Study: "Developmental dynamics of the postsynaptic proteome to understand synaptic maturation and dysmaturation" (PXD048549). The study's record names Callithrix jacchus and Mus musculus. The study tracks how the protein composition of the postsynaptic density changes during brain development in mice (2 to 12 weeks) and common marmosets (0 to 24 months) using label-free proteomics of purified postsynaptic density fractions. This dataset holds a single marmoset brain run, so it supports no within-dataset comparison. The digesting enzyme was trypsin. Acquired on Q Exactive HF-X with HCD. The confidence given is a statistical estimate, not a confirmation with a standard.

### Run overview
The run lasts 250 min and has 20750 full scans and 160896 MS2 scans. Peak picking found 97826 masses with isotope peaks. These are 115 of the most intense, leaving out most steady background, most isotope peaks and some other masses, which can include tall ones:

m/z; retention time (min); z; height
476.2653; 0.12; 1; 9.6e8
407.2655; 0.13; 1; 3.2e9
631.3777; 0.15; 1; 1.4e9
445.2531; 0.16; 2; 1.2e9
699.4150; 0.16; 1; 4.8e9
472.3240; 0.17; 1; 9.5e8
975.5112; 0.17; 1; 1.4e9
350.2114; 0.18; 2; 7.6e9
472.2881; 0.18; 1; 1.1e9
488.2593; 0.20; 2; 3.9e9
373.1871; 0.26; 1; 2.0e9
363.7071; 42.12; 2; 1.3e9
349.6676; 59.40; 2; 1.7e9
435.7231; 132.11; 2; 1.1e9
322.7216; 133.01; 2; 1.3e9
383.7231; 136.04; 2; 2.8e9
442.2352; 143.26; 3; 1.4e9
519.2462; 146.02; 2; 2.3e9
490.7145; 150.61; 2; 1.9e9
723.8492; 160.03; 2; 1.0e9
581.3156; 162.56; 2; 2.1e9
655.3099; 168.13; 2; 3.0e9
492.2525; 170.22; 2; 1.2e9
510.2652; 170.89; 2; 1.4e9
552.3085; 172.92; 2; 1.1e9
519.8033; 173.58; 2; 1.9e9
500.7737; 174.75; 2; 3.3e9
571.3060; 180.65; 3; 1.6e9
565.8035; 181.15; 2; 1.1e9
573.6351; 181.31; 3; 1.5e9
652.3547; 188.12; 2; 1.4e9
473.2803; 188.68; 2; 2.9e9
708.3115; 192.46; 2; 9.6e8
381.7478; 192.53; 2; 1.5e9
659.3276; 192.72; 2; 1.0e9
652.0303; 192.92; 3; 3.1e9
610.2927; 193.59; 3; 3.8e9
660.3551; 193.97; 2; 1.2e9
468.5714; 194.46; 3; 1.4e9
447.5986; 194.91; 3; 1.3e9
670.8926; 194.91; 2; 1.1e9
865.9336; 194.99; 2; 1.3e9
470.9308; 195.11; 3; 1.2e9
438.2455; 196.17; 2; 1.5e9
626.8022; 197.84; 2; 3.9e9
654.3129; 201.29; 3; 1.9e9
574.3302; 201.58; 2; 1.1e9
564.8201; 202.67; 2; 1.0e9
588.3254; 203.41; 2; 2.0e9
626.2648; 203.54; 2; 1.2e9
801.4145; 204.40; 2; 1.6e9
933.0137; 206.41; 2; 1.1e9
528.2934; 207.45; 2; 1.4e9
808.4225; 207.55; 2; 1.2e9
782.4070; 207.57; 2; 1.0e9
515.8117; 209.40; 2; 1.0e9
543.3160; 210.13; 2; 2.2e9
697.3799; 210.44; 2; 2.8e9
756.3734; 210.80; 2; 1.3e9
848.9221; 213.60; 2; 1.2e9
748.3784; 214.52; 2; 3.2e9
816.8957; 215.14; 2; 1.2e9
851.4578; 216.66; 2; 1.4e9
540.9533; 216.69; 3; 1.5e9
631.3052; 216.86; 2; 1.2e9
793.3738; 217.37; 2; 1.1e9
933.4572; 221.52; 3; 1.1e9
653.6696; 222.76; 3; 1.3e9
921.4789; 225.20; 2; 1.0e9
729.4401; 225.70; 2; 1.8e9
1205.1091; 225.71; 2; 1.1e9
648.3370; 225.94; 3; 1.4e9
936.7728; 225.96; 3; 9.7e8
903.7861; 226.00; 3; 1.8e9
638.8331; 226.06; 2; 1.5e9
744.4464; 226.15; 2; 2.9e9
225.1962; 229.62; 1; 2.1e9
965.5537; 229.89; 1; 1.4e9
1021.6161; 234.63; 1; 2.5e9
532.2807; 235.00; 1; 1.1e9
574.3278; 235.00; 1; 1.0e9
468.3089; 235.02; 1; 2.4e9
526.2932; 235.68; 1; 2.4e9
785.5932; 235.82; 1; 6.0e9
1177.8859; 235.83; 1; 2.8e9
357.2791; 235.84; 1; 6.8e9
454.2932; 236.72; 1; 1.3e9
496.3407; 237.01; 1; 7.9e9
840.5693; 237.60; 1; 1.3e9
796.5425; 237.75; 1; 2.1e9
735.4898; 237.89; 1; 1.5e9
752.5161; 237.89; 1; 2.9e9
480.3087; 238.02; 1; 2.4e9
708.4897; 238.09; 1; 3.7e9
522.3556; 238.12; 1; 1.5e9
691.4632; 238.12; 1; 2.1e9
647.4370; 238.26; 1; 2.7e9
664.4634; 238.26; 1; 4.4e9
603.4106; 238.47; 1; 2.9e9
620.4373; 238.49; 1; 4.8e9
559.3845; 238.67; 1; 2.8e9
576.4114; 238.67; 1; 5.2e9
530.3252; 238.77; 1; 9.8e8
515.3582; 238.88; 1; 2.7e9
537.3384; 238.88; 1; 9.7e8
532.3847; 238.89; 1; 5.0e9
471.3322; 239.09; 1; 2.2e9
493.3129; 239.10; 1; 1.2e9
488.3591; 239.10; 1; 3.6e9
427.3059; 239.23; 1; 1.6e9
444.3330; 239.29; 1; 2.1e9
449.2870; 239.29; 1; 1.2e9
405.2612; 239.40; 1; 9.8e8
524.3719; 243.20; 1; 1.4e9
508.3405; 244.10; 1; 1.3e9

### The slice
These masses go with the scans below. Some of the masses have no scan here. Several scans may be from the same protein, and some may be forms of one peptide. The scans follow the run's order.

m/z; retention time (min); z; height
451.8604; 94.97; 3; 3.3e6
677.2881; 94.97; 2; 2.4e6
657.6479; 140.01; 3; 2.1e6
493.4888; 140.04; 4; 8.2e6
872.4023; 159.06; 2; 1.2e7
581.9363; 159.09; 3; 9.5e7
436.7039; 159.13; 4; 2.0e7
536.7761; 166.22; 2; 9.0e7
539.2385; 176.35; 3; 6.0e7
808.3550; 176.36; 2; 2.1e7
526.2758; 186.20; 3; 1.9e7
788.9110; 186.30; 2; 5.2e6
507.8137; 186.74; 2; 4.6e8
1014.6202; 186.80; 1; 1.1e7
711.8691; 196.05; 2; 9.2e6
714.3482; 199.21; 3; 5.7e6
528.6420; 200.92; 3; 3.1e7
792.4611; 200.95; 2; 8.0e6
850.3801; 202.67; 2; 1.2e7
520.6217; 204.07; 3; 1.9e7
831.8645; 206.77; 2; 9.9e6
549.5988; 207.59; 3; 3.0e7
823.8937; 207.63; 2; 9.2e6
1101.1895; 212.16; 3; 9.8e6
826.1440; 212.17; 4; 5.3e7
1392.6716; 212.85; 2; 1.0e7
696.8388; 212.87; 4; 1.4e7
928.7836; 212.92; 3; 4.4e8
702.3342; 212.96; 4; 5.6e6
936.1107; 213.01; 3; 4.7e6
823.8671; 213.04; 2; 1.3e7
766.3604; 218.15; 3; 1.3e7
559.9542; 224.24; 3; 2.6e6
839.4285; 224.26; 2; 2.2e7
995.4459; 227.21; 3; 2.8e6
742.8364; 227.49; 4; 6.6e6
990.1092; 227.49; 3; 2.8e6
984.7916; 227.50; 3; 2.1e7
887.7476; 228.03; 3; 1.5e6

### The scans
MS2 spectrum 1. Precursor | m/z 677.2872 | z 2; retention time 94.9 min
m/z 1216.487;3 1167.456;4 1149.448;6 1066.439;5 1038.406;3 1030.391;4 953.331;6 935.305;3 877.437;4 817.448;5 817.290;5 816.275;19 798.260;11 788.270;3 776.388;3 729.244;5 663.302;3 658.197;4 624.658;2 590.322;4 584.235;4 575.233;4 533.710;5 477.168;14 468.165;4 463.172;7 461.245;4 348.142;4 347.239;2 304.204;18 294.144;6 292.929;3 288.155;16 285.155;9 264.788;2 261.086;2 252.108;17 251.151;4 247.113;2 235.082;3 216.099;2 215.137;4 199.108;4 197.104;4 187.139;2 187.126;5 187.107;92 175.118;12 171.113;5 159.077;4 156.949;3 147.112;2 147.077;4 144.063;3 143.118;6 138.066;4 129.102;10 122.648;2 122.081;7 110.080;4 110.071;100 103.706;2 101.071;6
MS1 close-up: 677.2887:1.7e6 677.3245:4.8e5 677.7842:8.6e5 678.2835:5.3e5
Candidate peptides:
1. HNNC[Carboxymethyl]MASHLTPA	almost certain
Source protein: Creatine kinase U-type, mitochondrial (CKMT1A, B0KWF4)
Identified fragments: 187.107 is y2 +PA, 288.155 is y3 +T, 1216.487 is y11, 252.108 is b2 +HN, 658.197 is b5 +NC[Carboxymethyl]M, 729.244 is b6 +A, 816.275 is b7 +S, 953.331 is b8 +H, 477.168 is b8++, 533.710 is b9++ +L, 1167.456 is b10 +T, 584.235 is b10++, 235.082 is b2-NH3, 348.142 is b3-H2O, 798.260 is b7-H2O, 468.165 is b8-H2O++, 1149.448 is b10-H2O, 575.233 is b10-H2O++, 159.077 is internal AS, 171.113 is internal TP-CO, 199.108 is internal TP, 215.137 is internal LT, 251.151 is internal HL, 110.071 is Imm-H

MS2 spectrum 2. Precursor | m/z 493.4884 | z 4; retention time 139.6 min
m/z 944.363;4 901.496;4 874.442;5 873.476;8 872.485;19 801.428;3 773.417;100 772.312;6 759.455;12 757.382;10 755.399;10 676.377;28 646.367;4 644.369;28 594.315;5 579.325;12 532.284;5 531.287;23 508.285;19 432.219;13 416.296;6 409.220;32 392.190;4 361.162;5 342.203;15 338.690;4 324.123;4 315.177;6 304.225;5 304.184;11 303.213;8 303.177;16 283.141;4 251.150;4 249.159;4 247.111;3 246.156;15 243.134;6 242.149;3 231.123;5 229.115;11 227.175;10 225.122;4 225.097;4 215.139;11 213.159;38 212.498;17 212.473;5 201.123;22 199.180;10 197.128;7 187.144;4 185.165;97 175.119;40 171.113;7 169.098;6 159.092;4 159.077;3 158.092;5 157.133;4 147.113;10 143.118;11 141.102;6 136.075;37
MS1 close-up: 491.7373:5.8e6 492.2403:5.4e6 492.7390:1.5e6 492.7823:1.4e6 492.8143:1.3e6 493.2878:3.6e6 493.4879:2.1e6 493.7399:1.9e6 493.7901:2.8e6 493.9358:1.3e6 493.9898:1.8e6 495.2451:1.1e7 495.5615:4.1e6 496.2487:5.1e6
Candidate peptides:
1. KHNNC[Carboxymethyl]MASHLTPAVYAR	highly likely
Source protein: Creatine kinase U-type, mitochondrial (CKMT1A, B0KWF4)
Identified fragments: 175.119 is y1 +R, 246.156 is y2 +A, 409.220 is y3 +Y, 508.285 is y4 +V, 579.325 is y5 +A, 676.377 is y6 +P, 338.690 is y6++, 944.363 is b8, 158.092 is y1-NH3, 392.190 is y3-NH3, 873.476 is y8-NH3, 136.075 is Imm-Y
Apparently also in the isolation window: IVELVEQR [z=2] - 213.159 is b2, 303.177 is y2, 342.203 is b3, 432.219 is y3, 531.287 is y4, 644.369 is y5, 773.417 is y6, 872.485 is y7

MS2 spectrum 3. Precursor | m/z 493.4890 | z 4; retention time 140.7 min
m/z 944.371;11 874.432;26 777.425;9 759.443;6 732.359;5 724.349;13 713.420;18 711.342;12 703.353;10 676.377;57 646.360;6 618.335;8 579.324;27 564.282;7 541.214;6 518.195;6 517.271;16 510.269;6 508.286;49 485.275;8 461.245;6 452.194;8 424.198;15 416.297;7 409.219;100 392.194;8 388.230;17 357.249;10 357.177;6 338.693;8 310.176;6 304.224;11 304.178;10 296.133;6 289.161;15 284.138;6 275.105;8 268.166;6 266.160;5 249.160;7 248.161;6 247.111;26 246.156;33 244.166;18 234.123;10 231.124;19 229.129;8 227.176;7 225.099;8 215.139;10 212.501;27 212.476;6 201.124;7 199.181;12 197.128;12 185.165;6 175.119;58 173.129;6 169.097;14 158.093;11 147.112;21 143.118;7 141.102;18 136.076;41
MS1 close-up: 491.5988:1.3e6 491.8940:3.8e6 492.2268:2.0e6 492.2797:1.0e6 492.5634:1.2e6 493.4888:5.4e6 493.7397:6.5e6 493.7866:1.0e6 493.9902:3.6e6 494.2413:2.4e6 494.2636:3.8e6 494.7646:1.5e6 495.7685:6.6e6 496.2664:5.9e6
The same precursor as scan 2. Recurring here: scan 2's b8, y1, y2, y3, y4, y5, y6 and y6++.
Candidate peptides:
1. KHNNC[Carboxymethyl]MASHLTPAVYAR	almost certain
Source protein: Creatine kinase U-type, mitochondrial (CKMT1A, B0KWF4)
Identified fragments: 175.119 is y1 +R, 246.156 is y2 +A, 409.219 is y3 +Y, 508.286 is y4 +V, 579.324 is y5 +A, 676.377 is y6 +P, 338.693 is y6++, 777.425 is y7 +T, 266.160 is b2 +KH, 944.371 is b8, 541.214 is b9++ +H, 158.093 is y1-NH3, 229.129 is y2-NH3, 392.194 is y3-NH3, 141.102 is internal PA-CO, 169.097 is internal PA, 197.128 is internal LT-H2O, 215.139 is internal LT, 225.099 is internal SH, 268.166 is internal PAV, 296.133 is internal ASH, 136.076 is Imm-Y

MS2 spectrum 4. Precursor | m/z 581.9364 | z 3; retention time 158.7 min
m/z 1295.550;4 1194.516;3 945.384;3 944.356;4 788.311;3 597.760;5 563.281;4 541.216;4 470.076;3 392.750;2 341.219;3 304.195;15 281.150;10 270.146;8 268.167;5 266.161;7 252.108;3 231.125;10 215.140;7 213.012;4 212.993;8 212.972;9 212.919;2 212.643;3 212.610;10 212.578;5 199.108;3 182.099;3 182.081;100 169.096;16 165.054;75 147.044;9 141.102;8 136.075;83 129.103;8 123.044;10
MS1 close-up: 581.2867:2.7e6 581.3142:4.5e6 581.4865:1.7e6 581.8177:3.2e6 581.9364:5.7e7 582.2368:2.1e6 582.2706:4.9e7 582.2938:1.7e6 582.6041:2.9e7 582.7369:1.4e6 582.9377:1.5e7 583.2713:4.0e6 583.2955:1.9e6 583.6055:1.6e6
Relative to scan 2, the neutral mass is about 227.14 Da lighter. Shared peaks include scan 2's b8. Moved by the same mass: that scan's y3 to 182.081 (y1 here), y4 to 281.150 (y2 here).
Candidate peptides:
1. KHNNC[Carboxymethyl]MASHLTPAVY	almost certain
Source protein: Creatine kinase U-type, mitochondrial (CKMT1A, B0KWF4)
Identified fragments: 182.081 is y1 +Y, 281.150 is y2 +V, 266.161 is b2 +KH, 944.356 is b8, 541.216 is b9++ +H, 1194.516 is b10 +L, 597.760 is b10++, 1295.550 is b11 +T, 141.102 is internal PA-CO, 169.096 is internal PA, 199.108 is internal TP, 215.140 is internal LT, 252.108 is internal HN, 268.167 is internal PAV, 270.146 is internal TPA, 136.075 is Imm-Y

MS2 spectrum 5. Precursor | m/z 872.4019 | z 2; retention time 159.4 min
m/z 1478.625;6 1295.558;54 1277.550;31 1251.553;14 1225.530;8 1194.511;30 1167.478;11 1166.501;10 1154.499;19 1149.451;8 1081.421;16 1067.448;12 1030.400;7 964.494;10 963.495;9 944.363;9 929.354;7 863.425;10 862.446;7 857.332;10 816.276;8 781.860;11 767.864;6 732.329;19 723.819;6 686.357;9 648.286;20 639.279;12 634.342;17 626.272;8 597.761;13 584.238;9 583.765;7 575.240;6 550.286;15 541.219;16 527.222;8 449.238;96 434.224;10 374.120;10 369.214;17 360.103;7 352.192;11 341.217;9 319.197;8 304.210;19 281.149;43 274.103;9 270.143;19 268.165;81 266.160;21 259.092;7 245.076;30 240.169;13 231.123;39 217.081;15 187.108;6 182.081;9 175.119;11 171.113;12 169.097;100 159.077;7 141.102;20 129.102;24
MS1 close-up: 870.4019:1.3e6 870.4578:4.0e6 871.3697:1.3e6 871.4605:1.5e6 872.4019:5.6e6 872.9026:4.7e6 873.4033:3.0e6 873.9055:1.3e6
The same neutral mass as scan 4, in a different charge state. The peaks in common include that scan's b2, b8, b9++, b10, b10++, b11, y1 and y2.
Candidate peptides:
1. KHNNC[Carboxymethyl]MASHLTPAVY	almost certain
Source protein: Creatine kinase U-type, mitochondrial (CKMT1A, B0KWF4)
Identified fragments: 182.081 is y1 +Y, 281.149 is y2 +V, 352.192 is y3 +A, 449.238 is y4 +P, 550.286 is y5 +T, 1478.625 is y13, 266.160 is b2 +KH, 857.332 is b7, 944.363 is b8 +S, 1081.421 is b9 +H, 541.219 is b9++, 1194.511 is b10 +L, 597.761 is b10++, 1295.558 is b11 +T, 648.286 is b11++, 732.329 is b13++ +PA, 781.860 is b14++ +V, 1277.550 is b11-H2O, 639.279 is b11-H2O++, 723.819 is b13-NH3++, 268.165 is internal PAV, 270.143 is internal TPA, 369.214 is internal TPAV

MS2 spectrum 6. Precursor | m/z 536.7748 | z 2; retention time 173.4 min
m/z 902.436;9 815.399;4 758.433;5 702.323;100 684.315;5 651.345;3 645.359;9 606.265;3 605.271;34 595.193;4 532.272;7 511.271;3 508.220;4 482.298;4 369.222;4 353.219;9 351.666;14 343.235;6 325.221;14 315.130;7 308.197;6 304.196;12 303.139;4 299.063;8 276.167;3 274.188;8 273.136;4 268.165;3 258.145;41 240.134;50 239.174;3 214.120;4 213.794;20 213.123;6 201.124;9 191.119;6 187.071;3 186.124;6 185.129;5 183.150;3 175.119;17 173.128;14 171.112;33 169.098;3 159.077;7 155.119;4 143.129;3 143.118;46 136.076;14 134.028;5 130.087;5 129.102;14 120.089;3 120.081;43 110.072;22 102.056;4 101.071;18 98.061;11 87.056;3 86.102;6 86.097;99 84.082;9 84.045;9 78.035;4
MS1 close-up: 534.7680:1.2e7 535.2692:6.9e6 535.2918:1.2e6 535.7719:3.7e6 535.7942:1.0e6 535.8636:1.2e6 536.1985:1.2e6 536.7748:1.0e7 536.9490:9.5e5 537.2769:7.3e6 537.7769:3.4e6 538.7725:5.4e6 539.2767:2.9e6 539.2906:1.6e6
Candidate peptides:
1. GLSLPPAC[Carboxymethyl]TR	almost certain
Source protein: Creatine kinase U-type, mitochondrial (CKMT1A, B0KWF4)
Identified fragments: 175.119 is y1 +R, 276.167 is y2 +T, 508.220 is y4 +AC[Carboxymethyl], 605.271 is y5 +P, 303.139 is y5++, 702.323 is y6 +P, 351.666 is y6++, 815.399 is y7 +L, 902.436 is y8 +S, 171.112 is b2 +GL, 258.145 is b3 +S, 684.315 is y6-H2O, 240.134 is b3-H2O, 353.219 is b4-H2O, 143.118 is a2, 169.098 is internal PA, 173.128 is internal LS-CO, 201.124 is internal LS, 308.197 is internal LPP, 86.097 is Imm-L/I

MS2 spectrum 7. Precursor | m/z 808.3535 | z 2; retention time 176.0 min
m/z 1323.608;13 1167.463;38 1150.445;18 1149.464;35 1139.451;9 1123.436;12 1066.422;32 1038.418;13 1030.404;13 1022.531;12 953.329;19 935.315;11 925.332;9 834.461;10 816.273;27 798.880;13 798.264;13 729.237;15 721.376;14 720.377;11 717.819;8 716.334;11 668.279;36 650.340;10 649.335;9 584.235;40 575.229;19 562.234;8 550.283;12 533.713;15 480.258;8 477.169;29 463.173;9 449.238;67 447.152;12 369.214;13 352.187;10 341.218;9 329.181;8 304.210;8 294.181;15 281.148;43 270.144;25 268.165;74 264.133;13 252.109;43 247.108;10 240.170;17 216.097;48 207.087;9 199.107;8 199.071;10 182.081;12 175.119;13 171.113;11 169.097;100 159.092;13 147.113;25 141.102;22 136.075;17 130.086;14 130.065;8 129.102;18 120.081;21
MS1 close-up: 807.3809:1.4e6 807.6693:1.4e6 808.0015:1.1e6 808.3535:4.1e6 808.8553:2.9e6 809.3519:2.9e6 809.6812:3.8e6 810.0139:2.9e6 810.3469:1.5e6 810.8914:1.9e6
Against scan 4, this peptide measures about 128.09 Da lighter. Recurring here: that scan's y1 and y2. Moved by the same mass, divided by the ion's charge: scan 4's b8 to 816.273 (b7 here), b9++ to 477.169 (b8++ here), b10 to 1066.422 (b9 here), b10++ to 533.713 (b9++ here), b11 to 1167.463 (b10 here).
Candidate peptides:
1. HNNC[Carboxymethyl]MASHLTPAVY	almost certain
Source protein: Creatine kinase U-type, mitochondrial (CKMT1A, B0KWF4)
Identified fragments: 182.081 is y1 +Y, 281.148 is y2 +V, 352.187 is y3 +A, 449.238 is y4 +P, 550.283 is y5 +T, 252.109 is b2 +HN, 729.237 is b6, 816.273 is b7 +S, 953.329 is b8 +H, 477.169 is b8++, 1066.422 is b9 +L, 533.713 is b9++, 1167.463 is b10 +T, 584.235 is b10++, 668.279 is b12++ +PA, 717.819 is b13++ +V, 798.264 is b7-H2O, 935.315 is b8-H2O, 1149.464 is b10-H2O, 1150.445 is b10-NH3, 575.229 is b10-H2O++, 925.332 is a8, 1038.418 is a9, 141.102 is internal PA-CO, 169.097 is internal PA, 171.113 is internal AV, 199.107 is internal TP, 268.165 is internal PAV, 270.144 is internal TPA, 369.214 is internal TPAV, 136.075 is Imm-Y

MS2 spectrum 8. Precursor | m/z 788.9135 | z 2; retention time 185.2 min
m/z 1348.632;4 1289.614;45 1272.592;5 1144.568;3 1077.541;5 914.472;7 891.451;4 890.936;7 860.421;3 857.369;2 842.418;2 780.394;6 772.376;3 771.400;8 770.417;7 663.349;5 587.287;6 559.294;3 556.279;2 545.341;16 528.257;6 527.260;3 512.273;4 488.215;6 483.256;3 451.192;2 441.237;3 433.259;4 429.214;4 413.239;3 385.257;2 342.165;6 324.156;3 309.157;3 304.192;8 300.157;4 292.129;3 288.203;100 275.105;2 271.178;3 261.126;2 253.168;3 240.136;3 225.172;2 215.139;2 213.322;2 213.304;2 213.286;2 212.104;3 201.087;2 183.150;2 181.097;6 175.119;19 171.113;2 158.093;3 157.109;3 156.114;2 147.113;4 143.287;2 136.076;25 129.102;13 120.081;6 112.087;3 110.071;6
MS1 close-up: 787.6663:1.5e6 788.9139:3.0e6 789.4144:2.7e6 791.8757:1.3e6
Candidate peptides:
1. RLYPPSAEYPDLR	highly likely
Source protein: Creatine kinase U-type, mitochondrial (CKMT1A, B0KWF4)
Identified fragments: 175.119 is y1 +R, 288.203 is y2 +L, 663.349 is y5 +YPD, 1144.568 is y10, 433.259 is b3 +RLY, 914.472 is b8, 1077.541 is b9 +Y, 1289.614 is b11 +PD, 157.109 is y1-H2O, 158.093 is y1-NH3, 271.178 is y2-NH3, 483.256 is y4-NH3, 253.168 is b2-NH3, 1272.592 is b11-NH3, 780.394 is parent-NH3++, 201.087 is internal AE, 261.126 is internal YP, 112.087 is Imm-R-NH3, 136.076 is Imm-Y

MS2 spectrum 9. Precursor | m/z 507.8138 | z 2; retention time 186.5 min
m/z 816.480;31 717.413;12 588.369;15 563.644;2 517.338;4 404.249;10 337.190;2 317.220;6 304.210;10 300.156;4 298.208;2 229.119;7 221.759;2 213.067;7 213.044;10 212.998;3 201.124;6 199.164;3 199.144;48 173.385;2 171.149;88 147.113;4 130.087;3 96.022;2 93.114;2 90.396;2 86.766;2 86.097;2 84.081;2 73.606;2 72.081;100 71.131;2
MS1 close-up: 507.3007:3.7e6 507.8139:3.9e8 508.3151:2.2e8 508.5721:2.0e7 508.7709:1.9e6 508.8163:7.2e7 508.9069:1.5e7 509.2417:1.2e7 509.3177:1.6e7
Candidate peptides:
1. VVVEALSGLK	almost certain
Source protein: Creatine kinase U-type, mitochondrial (CKMT1A, B0KWF4)
Identified fragments: 147.113 is y1 +K, 317.220 is y3 +GL, 404.249 is y4 +S, 517.338 is y5 +L, 588.369 is y6 +A, 717.413 is y7 +E, 816.480 is y8 +V, 199.144 is b2 +VV, 298.208 is b3 +V, 130.087 is y1-NH3, 171.149 is a2, 201.124 is internal LS, 229.119 is internal VE, 300.156 is internal VEA, 72.081 is Imm-V, 84.081 is Imm-K-NH3, 86.097 is Imm-L/I

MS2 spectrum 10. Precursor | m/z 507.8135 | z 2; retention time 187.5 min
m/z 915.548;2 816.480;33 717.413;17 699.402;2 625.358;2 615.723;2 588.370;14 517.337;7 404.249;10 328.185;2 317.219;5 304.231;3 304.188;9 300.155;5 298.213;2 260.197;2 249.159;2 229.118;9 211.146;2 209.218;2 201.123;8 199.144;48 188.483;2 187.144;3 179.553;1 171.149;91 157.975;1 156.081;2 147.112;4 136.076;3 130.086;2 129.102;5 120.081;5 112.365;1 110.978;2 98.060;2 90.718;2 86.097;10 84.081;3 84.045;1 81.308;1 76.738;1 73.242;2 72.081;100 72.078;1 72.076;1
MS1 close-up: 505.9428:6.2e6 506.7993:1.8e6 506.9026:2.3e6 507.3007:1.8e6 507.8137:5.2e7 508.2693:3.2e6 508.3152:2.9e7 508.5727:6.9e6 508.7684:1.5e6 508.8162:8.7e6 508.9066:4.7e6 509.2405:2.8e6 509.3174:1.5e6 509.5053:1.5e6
Same precursor as scan 9. Shared peaks include scan 9's b3, y1, y3, y4, y5, y6, y7 and y8.
Candidate peptides:
1. VVVEALSGLK	almost certain
Source protein: Creatine kinase U-type, mitochondrial (CKMT1A, B0KWF4)
Identified fragments: 147.112 is y1 +K, 260.197 is y2 +L, 317.219 is y3 +G, 404.249 is y4 +S, 517.337 is y5 +L, 588.370 is y6 +A, 717.413 is y7 +E, 816.480 is y8 +V, 915.548 is y9 +V, 199.144 is b2 +VV, 298.213 is b3 +V, 129.102 is y1-H2O, 130.086 is y1-NH3, 699.402 is y7-H2O, 171.149 is a2, 201.123 is internal LS, 229.118 is internal VE, 300.155 is internal VEA, 328.185 is internal VVE, 72.081 is Imm-V, 84.045 is Imm-E-H2O, 84.081 is Imm-K-NH3, 86.097 is Imm-L/I

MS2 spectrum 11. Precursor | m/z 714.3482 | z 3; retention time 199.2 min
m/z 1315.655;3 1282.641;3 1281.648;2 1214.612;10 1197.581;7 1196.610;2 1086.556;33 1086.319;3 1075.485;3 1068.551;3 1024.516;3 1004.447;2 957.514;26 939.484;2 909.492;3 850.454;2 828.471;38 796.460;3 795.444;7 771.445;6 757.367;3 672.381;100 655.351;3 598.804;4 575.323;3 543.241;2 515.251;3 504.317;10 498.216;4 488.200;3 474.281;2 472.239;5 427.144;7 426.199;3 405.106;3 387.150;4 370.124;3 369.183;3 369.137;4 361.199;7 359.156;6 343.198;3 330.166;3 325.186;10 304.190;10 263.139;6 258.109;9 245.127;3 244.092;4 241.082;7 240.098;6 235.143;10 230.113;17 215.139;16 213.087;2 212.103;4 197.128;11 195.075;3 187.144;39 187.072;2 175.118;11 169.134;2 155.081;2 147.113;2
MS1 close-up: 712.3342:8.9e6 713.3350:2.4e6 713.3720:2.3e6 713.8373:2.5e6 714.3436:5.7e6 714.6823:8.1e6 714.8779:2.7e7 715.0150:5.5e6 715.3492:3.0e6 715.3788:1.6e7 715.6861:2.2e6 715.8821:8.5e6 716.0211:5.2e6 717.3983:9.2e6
Candidate peptides:
1. TLDQC[Carboxymethyl]IQTGVDNPGHPFIK	highly likely
Source protein: Creatine kinase U-type, mitochondrial (CKMT1A, B0KWF4) (or a close relative)
Identified fragments: 147.113 is y1 +K, 504.317 is y4 +PFI, 795.444 is y7 +PGH, 909.492 is y8 +N, 1024.516 is y9 +D, 1281.648 is y12 +TGV, 215.139 is b2 +TL, 330.166 is b3 +D, 197.128 is b2-H2O, 187.144 is a2, 1282.641 is y12 isotope

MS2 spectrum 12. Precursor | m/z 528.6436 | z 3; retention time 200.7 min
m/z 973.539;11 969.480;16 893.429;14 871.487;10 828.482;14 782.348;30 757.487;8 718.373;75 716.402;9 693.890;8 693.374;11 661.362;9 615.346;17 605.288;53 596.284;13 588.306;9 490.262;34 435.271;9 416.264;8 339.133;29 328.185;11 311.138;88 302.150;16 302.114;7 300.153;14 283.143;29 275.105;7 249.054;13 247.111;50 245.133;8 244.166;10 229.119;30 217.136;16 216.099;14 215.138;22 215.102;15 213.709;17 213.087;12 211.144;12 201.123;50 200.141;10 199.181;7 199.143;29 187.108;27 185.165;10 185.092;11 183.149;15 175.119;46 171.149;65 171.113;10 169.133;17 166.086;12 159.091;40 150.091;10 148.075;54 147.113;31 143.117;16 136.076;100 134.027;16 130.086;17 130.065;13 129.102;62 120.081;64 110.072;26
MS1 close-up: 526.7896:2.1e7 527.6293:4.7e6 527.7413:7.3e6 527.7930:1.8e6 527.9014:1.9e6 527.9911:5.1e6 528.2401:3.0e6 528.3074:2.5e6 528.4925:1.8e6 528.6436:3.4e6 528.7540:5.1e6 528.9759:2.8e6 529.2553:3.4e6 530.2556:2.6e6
Compared with scan 9, the neutral mass is about 569.30 Da heavier. The peaks in common include that scan's b2. Moved by the same mass: that scan's y1 to 716.402 (y7 here), y4 to 973.539 (y10 here).
Candidate peptides:
1. VVVEALSGLKGDLAGR	highly likely
Source protein: Creatine kinase U-type, mitochondrial (CKMT1A, B0KWF4)
Identified fragments: 175.119 is y1 +R, 416.264 is y4 +LAG, 588.306 is y6 +GD, 716.402 is y7 +K, 973.539 is y10 +SGL, 199.143 is b2 +VV, 171.149 is a2

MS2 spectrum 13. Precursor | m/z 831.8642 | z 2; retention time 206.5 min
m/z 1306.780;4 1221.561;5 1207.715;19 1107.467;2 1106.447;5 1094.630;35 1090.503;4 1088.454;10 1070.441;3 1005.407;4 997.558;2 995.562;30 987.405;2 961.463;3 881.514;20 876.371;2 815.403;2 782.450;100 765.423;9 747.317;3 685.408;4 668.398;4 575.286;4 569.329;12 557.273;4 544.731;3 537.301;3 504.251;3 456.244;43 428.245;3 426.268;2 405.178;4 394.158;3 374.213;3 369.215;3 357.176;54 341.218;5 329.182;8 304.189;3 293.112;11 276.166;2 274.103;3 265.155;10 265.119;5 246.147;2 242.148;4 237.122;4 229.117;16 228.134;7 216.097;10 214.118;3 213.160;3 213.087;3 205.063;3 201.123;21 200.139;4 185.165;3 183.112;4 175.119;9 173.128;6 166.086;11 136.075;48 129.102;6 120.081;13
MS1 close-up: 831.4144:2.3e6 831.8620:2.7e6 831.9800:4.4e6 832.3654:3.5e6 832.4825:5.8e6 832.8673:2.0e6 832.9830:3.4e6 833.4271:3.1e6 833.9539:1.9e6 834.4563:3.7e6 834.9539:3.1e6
Candidate peptides:
1. TVGM[Oxidation]VAGDEETYEVF	almost certain
Source protein: Creatine kinase U-type, mitochondrial (CKMT1A, B0KWF4)
Identified fragments: 166.086 is y1 +F, 265.155 is y2 +V, 1088.454 is y9, 201.123 is b2 +TV, 405.178 is b4 +GM[Oxidation], 504.251 is b5 +V, 575.286 is b6 +A, 876.371 is b9 +GDE, 1005.407 is b10 +E, 1106.447 is b11 +T, 1070.441 is y9-H2O, 183.112 is b2-H2O, 557.273 is b6-H2O, 987.405 is b10-H2O, 173.128 is a2, 228.134 is internal VAG, 394.158 is internal ETY, 120.081 is Imm-F, 136.075 is Imm-Y

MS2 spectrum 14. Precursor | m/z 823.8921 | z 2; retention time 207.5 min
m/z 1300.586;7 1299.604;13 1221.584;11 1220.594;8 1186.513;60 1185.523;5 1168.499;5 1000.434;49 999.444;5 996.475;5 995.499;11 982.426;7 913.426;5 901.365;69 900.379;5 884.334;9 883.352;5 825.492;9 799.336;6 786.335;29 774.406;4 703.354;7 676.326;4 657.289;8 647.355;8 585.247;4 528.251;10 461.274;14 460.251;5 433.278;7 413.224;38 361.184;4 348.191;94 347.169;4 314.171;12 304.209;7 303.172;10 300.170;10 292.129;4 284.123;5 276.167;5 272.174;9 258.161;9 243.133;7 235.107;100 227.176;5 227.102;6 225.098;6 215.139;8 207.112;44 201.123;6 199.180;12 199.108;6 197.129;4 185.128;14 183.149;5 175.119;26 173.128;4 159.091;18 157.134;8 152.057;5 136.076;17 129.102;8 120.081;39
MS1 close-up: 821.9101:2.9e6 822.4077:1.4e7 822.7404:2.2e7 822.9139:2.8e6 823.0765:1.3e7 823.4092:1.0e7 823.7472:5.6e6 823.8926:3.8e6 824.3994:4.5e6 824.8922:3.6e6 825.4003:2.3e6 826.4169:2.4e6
Candidate peptides:
1. SFLIWVN[Deamidated]EEDHTR	almost certain
Source protein: Creatine kinase U-type, mitochondrial (CKMT1A, B0KWF4)
Identified fragments: 175.119 is y1 +R, 276.167 is y2 +T, 413.224 is y3 +H, 528.251 is y4 +D, 657.289 is y5 +E, 786.335 is y6 +E, 901.365 is y7 +N[Deamidated], 1000.434 is y8 +V, 1186.513 is y9 +W, 1299.604 is y10 +I, 235.107 is b2 +SF, 348.191 is b3 +L, 461.274 is b4 +I, 647.355 is b5 +W, 883.352 is y7-H2O, 884.334 is y7-NH3, 982.426 is y8-H2O, 1168.499 is y9-H2O, 585.247 is y9-NH3++, 207.112 is a2, 433.278 is a4, 199.180 is internal LI-CO, 227.176 is internal LI, 272.174 is internal IW-CO, 300.170 is internal IW, 120.081 is Imm-F, 159.091 is Imm-W

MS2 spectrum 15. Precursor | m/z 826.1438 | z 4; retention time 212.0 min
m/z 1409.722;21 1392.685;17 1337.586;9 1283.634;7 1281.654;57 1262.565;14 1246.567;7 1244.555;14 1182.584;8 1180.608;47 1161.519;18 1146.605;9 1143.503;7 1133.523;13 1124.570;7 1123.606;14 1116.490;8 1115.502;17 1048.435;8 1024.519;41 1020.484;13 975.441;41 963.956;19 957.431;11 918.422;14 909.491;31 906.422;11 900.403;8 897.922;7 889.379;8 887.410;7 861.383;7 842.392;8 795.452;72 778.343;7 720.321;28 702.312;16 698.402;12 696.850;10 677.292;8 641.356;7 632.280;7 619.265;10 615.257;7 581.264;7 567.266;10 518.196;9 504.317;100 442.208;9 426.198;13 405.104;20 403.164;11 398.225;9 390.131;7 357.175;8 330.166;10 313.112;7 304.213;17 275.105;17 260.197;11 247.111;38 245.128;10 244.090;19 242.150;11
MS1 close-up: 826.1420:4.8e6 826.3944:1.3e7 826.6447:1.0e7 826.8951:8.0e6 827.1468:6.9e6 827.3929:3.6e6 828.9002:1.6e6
Relative to scan 11, this peptide measures about 1160.52 Da heavier. Shared peaks include scan 11's y4, y7, y8, y9 and y12.
Candidate peptides:
1. LC[Carboxymethyl]DKTTPTGWTLDQC[Carboxymethyl]IQTGVDNPGHPFIK	almost certain
Source protein: Creatine kinase U-type, mitochondrial (CKMT1A, B0KWF4)
Identified fragments: 260.197 is y2 +IK, 504.317 is y4 +PF, 698.402 is y6 +GH, 795.452 is y7 +P, 398.225 is y7++, 909.491 is y8 +N, 1024.519 is y9 +D, 1180.608 is y11 +GV, 1281.654 is y12 +T, 1409.722 is y13 +Q, 963.956 is y17++, 1020.484 is y18++ +L, 1392.685 is y25++, 275.105 is b2 +LC[Carboxymethyl], 390.131 is b3 +D, 619.265 is b5 +KT, 720.321 is b6 +T, 918.422 is b8 +PT, 975.441 is b9 +G, 1161.519 is b10 +W, 581.264 is b10++, 1262.565 is b11 +T, 696.850 is y13-NH3++, 897.922 is y16-NH3++, 702.312 is b6-H2O, 900.403 is b8-H2O, 957.431 is b9-H2O, 1143.503 is b10-H2O, 1244.555 is b11-H2O, 247.111 is a2, 1133.523 is a10, 242.150 is internal IQ, 244.090 is internal DQ, 245.128 is internal PF, 330.166 is internal TLD, 357.175 is internal LDQ, 403.164 is internal QC[Carboxymethyl]I, 405.104 is internal DQC[Carboxymethyl], 426.198 is internal VDNP, 442.208 is internal PTGW

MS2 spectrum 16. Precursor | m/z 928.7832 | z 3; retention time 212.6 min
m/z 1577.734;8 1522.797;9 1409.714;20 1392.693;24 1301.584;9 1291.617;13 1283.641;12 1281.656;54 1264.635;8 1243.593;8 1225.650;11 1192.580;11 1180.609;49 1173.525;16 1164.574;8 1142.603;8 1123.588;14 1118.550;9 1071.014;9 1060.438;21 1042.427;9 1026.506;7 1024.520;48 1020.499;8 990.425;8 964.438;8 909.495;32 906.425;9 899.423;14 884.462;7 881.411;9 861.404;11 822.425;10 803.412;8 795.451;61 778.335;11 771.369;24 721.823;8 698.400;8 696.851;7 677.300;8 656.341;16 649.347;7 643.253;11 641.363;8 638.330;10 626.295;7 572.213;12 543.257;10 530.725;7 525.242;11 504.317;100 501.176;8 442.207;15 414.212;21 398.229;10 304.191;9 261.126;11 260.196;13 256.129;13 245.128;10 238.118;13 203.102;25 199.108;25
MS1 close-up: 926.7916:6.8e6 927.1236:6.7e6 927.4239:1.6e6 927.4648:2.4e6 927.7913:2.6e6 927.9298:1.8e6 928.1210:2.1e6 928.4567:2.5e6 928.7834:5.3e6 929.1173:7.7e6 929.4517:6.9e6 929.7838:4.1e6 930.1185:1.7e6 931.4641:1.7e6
Compared with scan 15, the neutral mass is about 517.22 Da lighter. Shared peaks include scan 15's y7, y7++, y8, y9, y11, y12, y13 and y18++. Moved by the same mass: scan 15's b6 to 203.102 (b2 here).
Candidate peptides:
1. TTPTGWTLDQC[Carboxymethyl]IQTGVDNPGHPFIK	almost certain
Source protein: Creatine kinase U-type, mitochondrial (CKMT1A, B0KWF4)
Identified fragments: 260.196 is y2 +IK, 504.317 is y4 +PF, 698.400 is y6 +GH, 795.451 is y7 +P, 398.229 is y7++, 909.495 is y8 +N, 1024.520 is y9 +D, 1123.588 is y10 +V, 1180.609 is y11 +G, 1281.656 is y12 +T, 1409.714 is y13 +Q, 1522.797 is y14 +I, 1020.499 is y18++, 1071.014 is y19++ +T, 1291.617 is y23++, 203.102 is b2 +TT, 1264.635 is y12-NH3, 1392.693 is y13-NH3, 696.851 is y13-NH3++, 626.295 is b6-H2O, 199.108 is internal TP, 238.118 is internal PTG-H2O, 245.128 is internal PF, 256.129 is internal PTG, 442.207 is internal PTGW, 543.257 is internal PTGWT, 649.347 is internal PGHPFI, 656.341 is internal PTGWTL

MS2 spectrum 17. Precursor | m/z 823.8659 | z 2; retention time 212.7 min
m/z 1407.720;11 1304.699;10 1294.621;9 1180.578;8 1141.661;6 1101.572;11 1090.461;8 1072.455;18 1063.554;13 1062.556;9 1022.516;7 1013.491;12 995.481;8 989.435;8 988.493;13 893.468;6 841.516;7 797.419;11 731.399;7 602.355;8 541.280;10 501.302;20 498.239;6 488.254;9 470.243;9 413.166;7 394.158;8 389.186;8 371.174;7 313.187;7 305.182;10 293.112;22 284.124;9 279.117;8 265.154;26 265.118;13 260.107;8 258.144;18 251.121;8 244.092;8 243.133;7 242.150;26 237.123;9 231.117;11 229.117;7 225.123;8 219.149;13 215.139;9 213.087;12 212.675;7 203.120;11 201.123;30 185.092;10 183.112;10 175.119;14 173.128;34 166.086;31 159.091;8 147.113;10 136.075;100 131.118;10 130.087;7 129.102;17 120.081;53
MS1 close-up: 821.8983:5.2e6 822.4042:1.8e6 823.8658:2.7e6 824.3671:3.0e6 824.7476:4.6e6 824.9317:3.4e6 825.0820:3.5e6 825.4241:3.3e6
Relative to scan 13, this peptide measures about 16.00 Da lighter. The peaks in common include that scan's b2, y1 and y2. Shifted by that mass: that scan's b4 to 389.186, b5 to 488.254, b11 to 1090.461.
Candidate peptides:
1. TVGMVAGDEETYEVF	almost certain
Source protein: Creatine kinase U-type, mitochondrial (CKMT1A, B0KWF4)
Identified fragments: 166.086 is y1 +F, 265.154 is y2 +V, 201.123 is b2 +TV, 258.144 is b3 +G, 389.186 is b4 +M, 488.254 is b5 +V, 1090.461 is b11, 183.112 is b2-H2O, 371.174 is b4-H2O, 470.243 is b5-H2O, 541.280 is b6-H2O, 1072.455 is b11-H2O, 173.128 is a2, 203.120 is internal MV-CO, 229.117 is internal EV, 231.117 is internal MV, 237.123 is internal TY-CO, 244.092 is internal AGD, 265.118 is internal TY, 293.112 is internal YE, 394.158 is internal ETY, 120.081 is Imm-F, 136.075 is Imm-Y

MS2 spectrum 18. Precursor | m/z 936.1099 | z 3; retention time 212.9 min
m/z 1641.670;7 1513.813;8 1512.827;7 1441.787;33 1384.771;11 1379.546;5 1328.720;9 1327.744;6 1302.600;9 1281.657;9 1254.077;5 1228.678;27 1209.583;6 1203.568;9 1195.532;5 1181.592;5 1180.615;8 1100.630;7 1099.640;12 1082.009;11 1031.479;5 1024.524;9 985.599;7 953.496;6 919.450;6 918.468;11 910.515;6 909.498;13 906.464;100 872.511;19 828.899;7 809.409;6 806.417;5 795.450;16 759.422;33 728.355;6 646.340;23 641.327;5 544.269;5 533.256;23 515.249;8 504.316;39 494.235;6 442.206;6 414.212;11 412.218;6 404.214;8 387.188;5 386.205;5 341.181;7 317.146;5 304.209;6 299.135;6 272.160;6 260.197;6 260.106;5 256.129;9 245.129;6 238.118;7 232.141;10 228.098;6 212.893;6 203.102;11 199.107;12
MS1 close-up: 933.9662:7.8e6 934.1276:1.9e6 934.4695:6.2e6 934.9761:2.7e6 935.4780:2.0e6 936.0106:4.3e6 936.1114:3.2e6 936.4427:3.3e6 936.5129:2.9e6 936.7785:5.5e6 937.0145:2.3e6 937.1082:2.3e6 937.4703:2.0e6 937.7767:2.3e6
Compared with scan 16, the neutral mass is about 21.98 Da heavier. Shared peaks include scan 16's b2, y2, y4, y7, y8, y9, y11 and y12. Moved by the same mass, divided by the ion's charge: scan 16's y18++ to 1031.479, y19++ to 1082.009, y23++ to 1302.600.
Candidate peptides:
1. TTPTGWTLDQC[Carboxymethyl]IQTGVDNPGHPFIK and a sodium ion in place of a proton (+21.982 Da), position not fixed by the fragments	highly likely
Source protein: Creatine kinase U-type, mitochondrial (CKMT1A, B0KWF4)
Identified fragments: 260.197 is y2 +IK, 504.316 is y4 +PF, 795.450 is y7 +PGH, 909.498 is y8 +N, 1024.524 is y9 +D, 1180.615 is y11 +GV, 1281.657 is y12 +T, 641.327 is y12++, 1031.479 is y18++, 1082.009 is y19++ +T, 1203.568 is y21++ +GW, 1254.077 is y22++ +T, 1302.600 is y23++ +P, 203.102 is b2 +TT, 272.160 is a3, 238.118 is internal PTG-H2O, 256.129 is internal PTG, 386.205 is internal QTGV, 442.206 is internal PTGW

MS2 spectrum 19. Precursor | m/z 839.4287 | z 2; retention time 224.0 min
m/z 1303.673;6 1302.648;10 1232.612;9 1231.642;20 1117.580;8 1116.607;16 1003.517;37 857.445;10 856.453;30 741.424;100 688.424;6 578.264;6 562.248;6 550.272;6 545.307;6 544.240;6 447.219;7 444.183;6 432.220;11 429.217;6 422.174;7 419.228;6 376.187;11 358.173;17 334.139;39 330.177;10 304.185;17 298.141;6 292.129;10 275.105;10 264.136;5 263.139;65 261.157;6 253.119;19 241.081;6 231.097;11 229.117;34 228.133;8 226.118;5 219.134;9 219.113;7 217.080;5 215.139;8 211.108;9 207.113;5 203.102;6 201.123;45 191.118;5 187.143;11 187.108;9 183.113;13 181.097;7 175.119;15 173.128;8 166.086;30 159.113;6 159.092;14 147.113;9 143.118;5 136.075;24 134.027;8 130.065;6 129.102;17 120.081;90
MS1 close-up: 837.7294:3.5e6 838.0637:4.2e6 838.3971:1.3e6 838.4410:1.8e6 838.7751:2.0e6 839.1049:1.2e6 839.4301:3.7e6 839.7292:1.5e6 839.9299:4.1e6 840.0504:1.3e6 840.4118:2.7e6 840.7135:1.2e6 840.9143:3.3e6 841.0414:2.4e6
Candidate peptides:
1. EVFADLFDPVIQER	almost certain
Source protein: Creatine kinase U-type, mitochondrial (CKMT1A, B0KWF4)
Identified fragments: 175.119 is y1 +R, 432.220 is y3 +QE, 545.307 is y4 +I, 741.424 is y6 +PV, 856.453 is y7 +D, 1003.517 is y8 +F, 1116.607 is y9 +L, 1231.642 is y10 +D, 1302.648 is y11 +A, 229.117 is b2 +EV, 376.187 is b3 +F, 447.219 is b4 +A, 562.248 is b5 +D, 211.108 is b2-H2O, 358.173 is b3-H2O, 429.217 is b4-H2O, 544.240 is b5-H2O, 201.123 is a2, 419.228 is a4, 191.118 is internal FA-CO, 219.113 is internal FA, 334.139 is internal FAD, 120.081 is Imm-F

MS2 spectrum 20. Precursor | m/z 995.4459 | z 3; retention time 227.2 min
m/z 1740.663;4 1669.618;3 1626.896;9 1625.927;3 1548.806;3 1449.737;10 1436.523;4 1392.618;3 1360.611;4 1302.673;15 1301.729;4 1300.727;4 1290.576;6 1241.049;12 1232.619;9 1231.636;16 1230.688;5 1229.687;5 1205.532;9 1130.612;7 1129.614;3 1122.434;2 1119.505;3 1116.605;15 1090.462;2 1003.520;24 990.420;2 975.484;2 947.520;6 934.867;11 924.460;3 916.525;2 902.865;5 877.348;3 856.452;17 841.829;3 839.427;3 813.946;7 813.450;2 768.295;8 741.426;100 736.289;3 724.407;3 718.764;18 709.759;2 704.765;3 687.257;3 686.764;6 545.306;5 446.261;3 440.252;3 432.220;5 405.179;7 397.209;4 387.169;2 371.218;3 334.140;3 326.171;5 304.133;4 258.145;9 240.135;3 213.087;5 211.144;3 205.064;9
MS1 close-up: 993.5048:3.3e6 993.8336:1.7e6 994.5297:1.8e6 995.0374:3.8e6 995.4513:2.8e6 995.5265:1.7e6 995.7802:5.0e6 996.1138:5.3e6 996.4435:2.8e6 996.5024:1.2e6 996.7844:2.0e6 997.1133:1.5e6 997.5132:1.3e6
Relative to scan 19, this peptide measures about 1306.47 Da heavier. Recurring here: scan 19's y3, y4, y6, y7, y8, y9, y10 and y11.
Candidate peptides:
1. TVGM[Oxidation]VAGDEETYEVFADLFDPVIQER with a calcium ion in place of two protons (+37.947 Da) (unlocalised)	highly likely
Source protein: Creatine kinase U-type, mitochondrial (CKMT1A, B0KWF4)
Identified fragments: 432.220 is y3 +QER, 545.306 is y4 +I, 741.426 is y6 +PV, 371.218 is y6++, 856.452 is y7 +D, 1003.520 is y8 +F, 1116.605 is y9 +L, 1231.636 is y10 +D, 1302.673 is y11 +A, 1449.737 is y12 +F, 1548.806 is y13 +V, 839.427 is y14++ +E, 1119.505 is y18++, 1205.532 is y20++ +GD, 1241.049 is y21++ +A, 1290.576 is y22++ +V, 1392.618 is y24++ +GM[Oxidation], 258.145 is b3 +TVG, 405.179 is b4 +M[Oxidation], 1436.523 is b13, 1360.611 is y24-CH4SO++, 240.135 is b3-H2O, 387.169 is b4-H2O, 440.252 is b5-CH4SO, 205.064 is internal GM[Oxidation], 213.087 is internal DP, 304.133 is internal VGM[Oxidation], 334.140 is internal FAD

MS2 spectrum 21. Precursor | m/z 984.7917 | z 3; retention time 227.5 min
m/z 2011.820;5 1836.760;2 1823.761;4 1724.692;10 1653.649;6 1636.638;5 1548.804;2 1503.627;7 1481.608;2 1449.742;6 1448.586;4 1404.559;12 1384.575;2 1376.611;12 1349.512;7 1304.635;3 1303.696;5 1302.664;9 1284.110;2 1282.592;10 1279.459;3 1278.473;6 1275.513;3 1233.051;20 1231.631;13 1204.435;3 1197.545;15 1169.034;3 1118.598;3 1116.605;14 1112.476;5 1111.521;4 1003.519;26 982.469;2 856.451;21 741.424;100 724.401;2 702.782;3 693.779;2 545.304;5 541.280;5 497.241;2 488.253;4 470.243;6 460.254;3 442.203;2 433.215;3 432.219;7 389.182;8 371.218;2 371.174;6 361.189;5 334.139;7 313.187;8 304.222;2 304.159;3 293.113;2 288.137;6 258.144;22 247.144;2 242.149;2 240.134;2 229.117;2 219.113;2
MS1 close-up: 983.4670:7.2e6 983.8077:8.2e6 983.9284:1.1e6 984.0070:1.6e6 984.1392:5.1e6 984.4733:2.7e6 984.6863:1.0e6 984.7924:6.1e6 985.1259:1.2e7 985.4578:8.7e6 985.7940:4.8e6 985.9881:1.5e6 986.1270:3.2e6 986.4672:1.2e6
Compared with scan 19, the neutral mass is about 1274.51 Da heavier. Shared peaks include scan 19's y3, y4, y6, y7, y8, y9, y10 and y11. Moved by the same mass: that scan's b2 to 1503.627 (b14 here), b5 to 1836.760 (b17 here).
Candidate peptides:
1. TVGMVAGDEETYEVFADLFDPVIQER + a sodium ion in place of a proton (+21.982 Da) (site open)	highly likely
Source protein: Creatine kinase U-type, mitochondrial (CKMT1A, B0KWF4)
Identified fragments: 304.159 is y2 +ER, 432.219 is y3 +Q, 545.304 is y4 +I, 741.424 is y6 +PV, 371.218 is y6++, 856.451 is y7 +D, 1003.519 is y8 +F, 1116.605 is y9 +L, 1231.631 is y10 +D, 1302.664 is y11 +A, 1449.742 is y12 +F, 1548.804 is y13 +V, 1111.521 is y18++, 1169.034 is y19++ +D, 1197.545 is y20++ +G, 1233.051 is y21++ +A, 1282.592 is y22++ +V, 1376.611 is y24++ +GM, 258.144 is b3 +TVG, 389.182 is b4 +M, 488.253 is b5 +V, 1275.513 is b12, 1404.559 is b13 +E, 1503.627 is b14 +V, 1836.760 is b17 +FAD, 724.401 is y6-NH3, 240.134 is b3-H2O, 371.174 is b4-H2O, 470.243 is b5-H2O, 541.280 is b6-H2O, 361.189 is a4, 219.113 is internal FA, 229.117 is internal EV, 242.149 is internal IQ, 247.144 is internal VF, 288.137 is internal VGM, 293.113 is internal YE, 334.139 is internal FAD

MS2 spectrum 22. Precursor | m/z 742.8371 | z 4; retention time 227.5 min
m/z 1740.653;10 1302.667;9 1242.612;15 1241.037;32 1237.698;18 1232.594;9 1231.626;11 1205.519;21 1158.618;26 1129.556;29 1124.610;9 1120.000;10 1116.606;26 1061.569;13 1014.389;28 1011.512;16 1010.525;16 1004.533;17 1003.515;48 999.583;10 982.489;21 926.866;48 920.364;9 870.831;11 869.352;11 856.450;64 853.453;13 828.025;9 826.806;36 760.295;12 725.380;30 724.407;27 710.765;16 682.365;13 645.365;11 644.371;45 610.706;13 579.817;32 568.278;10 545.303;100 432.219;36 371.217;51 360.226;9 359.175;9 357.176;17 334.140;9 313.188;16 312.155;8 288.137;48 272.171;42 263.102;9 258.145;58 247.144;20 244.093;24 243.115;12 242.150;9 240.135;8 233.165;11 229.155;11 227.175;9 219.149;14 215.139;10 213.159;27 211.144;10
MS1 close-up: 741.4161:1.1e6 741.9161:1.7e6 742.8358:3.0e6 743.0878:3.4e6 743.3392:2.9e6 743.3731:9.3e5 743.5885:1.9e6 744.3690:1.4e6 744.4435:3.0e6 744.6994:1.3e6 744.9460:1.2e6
Against scan 20, the neutral mass is about 16.00 Da lighter. Recurring here: scan 20's y6++, y7, y8, y9, y10, y11, y20++ and y21++.
Candidate peptides:
1. TVGMVAGDEETYEVFADLFDPVIQER and a calcium ion in place of two protons (+37.947 Da), position not fixed by the fragments	highly likely
Source protein: Creatine kinase U-type, mitochondrial (CKMT1A, B0KWF4)
Identified fragments: 432.219 is y3 +QER, 545.303 is y4 +I, 644.371 is y5 +V, 371.217 is y6++ +P, 856.450 is y7 +D, 1003.515 is y8 +F, 1116.606 is y9 +L, 1231.626 is y10 +D, 1302.667 is y11 +A, 1205.519 is y20++, 1241.037 is y21++ +A, 258.145 is b3 +TVG, 240.135 is b3-H2O, 213.159 is internal VI, 219.149 is internal VF-CO, 242.150 is internal IQ, 244.093 is internal AGD, 247.144 is internal VF, 263.102 is internal FD, 288.137 is internal VGM, 312.155 is internal DPV, 334.140 is internal FAD, 359.175 is internal GMVA

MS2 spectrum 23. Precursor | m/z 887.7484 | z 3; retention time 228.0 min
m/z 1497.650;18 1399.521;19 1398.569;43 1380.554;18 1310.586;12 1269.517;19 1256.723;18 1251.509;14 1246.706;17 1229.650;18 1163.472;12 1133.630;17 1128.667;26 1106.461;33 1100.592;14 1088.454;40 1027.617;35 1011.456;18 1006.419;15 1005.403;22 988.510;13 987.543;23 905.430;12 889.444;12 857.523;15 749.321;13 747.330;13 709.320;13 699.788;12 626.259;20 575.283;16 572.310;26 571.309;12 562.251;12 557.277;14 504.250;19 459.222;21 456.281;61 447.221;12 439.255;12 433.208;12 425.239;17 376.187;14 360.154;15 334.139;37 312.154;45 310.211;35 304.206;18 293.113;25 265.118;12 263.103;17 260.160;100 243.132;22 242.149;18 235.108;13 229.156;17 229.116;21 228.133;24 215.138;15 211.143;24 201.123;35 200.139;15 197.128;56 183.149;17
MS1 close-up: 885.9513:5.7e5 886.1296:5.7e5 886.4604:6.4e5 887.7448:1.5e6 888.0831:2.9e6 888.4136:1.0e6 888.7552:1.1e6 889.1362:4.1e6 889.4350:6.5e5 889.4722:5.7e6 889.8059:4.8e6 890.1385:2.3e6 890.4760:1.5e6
Against scan 13, the neutral mass is about 998.51 Da heavier. Shared peaks include scan 13's b2, b5, b6, b10 and b11.
Candidate peptides:
1. TVGM[Oxidation]VAGDEETYEVFADLFDPVIQ	almost certain
Source protein: Creatine kinase U-type, mitochondrial (CKMT1A, B0KWF4)
Identified fragments: 260.160 is y2 +IQ, 456.281 is y4 +PV, 571.309 is y5 +D, 201.123 is b2 +TV, 504.250 is b5 +GM[Oxidation]V, 575.283 is b6 +A, 747.330 is b8 +GD, 1005.403 is b10 +EE, 1106.461 is b11 +T, 1269.517 is b12 +Y, 1398.569 is b13 +E, 1497.650 is b14 +V, 242.149 is y2-H2O, 243.132 is y2-NH3, 439.255 is y4-NH3, 557.277 is b6-H2O, 1088.454 is b11-H2O, 1251.509 is b12-H2O, 1380.554 is b13-H2O, 228.133 is internal VAG, 310.211 is internal PVI, 312.154 is internal DPV, 334.139 is internal FAD, 360.154 is internal FDP, 376.187 is internal EVF, 425.239 is internal DPVI, 433.208 is internal VFAD, 447.221 is internal EVFA, 459.222 is internal FDPV

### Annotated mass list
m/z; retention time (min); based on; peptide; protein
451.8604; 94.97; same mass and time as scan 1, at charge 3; HNNC[Carboxymethyl]MASHLTPA; CKMT1A
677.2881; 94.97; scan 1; HNNC[Carboxymethyl]MASHLTPA; CKMT1A
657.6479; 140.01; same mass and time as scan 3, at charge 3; KHNNC[Carboxymethyl]MASHLTPAVYAR; CKMT1A
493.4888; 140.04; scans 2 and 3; KHNNC[Carboxymethyl]MASHLTPAVYAR; CKMT1A
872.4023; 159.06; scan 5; KHNNC[Carboxymethyl]MASHLTPAVY; CKMT1A
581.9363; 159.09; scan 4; KHNNC[Carboxymethyl]MASHLTPAVY; CKMT1A
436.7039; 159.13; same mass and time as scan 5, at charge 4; KHNNC[Carboxymethyl]MASHLTPAVY; CKMT1A
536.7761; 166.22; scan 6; GLSLPPAC[Carboxymethyl]TR; CKMT1A
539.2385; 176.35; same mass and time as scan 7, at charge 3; HNNC[Carboxymethyl]MASHLTPAVY; CKMT1A
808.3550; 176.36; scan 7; HNNC[Carboxymethyl]MASHLTPAVY; CKMT1A
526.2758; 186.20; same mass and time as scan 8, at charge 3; RLYPPSAEYPDLR; CKMT1A
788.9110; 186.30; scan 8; RLYPPSAEYPDLR; CKMT1A
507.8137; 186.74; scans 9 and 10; VVVEALSGLK; CKMT1A
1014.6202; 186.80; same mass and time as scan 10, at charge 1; VVVEALSGLK; CKMT1A
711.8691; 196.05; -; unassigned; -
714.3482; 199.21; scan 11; TLDQC[Carboxymethyl]IQTGVDNPGHPFIK; CKMT1A (or a close relative)
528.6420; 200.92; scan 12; VVVEALSGLKGDLAGR; CKMT1A
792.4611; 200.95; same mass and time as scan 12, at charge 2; VVVEALSGLKGDLAGR; CKMT1A
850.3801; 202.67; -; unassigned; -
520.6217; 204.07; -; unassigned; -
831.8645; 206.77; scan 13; TVGM[Oxidation]VAGDEETYEVF; CKMT1A
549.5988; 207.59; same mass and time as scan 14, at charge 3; SFLIWVN[Deamidated]EEDHTR; CKMT1A
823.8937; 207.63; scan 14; SFLIWVN[Deamidated]EEDHTR; CKMT1A
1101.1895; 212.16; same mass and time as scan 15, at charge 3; LC[Carboxymethyl]DKTTPTGWTLDQC[Carboxymethyl]IQTGVDNPGHPFIK; CKMT1A
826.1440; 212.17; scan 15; LC[Carboxymethyl]DKTTPTGWTLDQC[Carboxymethyl]IQTGVDNPGHPFIK; CKMT1A
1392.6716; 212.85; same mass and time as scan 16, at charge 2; TTPTGWTLDQC[Carboxymethyl]IQTGVDNPGHPFIK; CKMT1A
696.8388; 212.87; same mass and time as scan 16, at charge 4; TTPTGWTLDQC[Carboxymethyl]IQTGVDNPGHPFIK; CKMT1A
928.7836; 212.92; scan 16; TTPTGWTLDQC[Carboxymethyl]IQTGVDNPGHPFIK; CKMT1A
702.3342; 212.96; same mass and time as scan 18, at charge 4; TTPTGWTLDQC[Carboxymethyl]IQTGVDNPGHPFIK plus a sodium ion in place of a proton (+21.982 Da), site not determined; CKMT1A
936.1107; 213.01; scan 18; TTPTGWTLDQC[Carboxymethyl]IQTGVDNPGHPFIK, carrying a sodium ion in place of a proton (+21.982 Da) at an undetermined site; CKMT1A
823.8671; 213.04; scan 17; TVGMVAGDEETYEVF; CKMT1A
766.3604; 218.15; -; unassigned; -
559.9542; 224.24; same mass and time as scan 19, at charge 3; EVFADLFDPVIQER; CKMT1A
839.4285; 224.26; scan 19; EVFADLFDPVIQER; CKMT1A
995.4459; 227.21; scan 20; TVGM[Oxidation]VAGDEETYEVFADLFDPVIQER and a calcium ion in place of two protons (+37.947 Da), position not fixed by the fragments; CKMT1A
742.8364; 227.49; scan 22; TVGMVAGDEETYEVFADLFDPVIQER and a calcium ion in place of two protons (+37.947 Da), position not fixed by the fragments; CKMT1A
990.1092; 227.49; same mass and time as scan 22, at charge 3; TVGMVAGDEETYEVFADLFDPVIQER plus a calcium ion in place of two protons (+37.947 Da), site not determined; CKMT1A
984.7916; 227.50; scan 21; TVGMVAGDEETYEVFADLFDPVIQER plus a sodium ion in place of a proton (+21.982 Da), site not determined; CKMT1A
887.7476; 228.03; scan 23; TVGM[Oxidation]VAGDEETYEVFADLFDPVIQ; CKMT1A

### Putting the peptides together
- Scans 1, 2, 3, 4, 5, 6, 7, 8, 9, 10, 11, 12, 13, 14, 15, 16, 17, 18, 19, 20, 21, 22 and 23: 16 peptides of Creatine kinase U-type, mitochondrial (CKMT1A, B0KWF4). These scans cover residues 45-129, 172-181, 190-205 and 257-269 of its 417 residues. 1 of the peptides could also come from a close relative.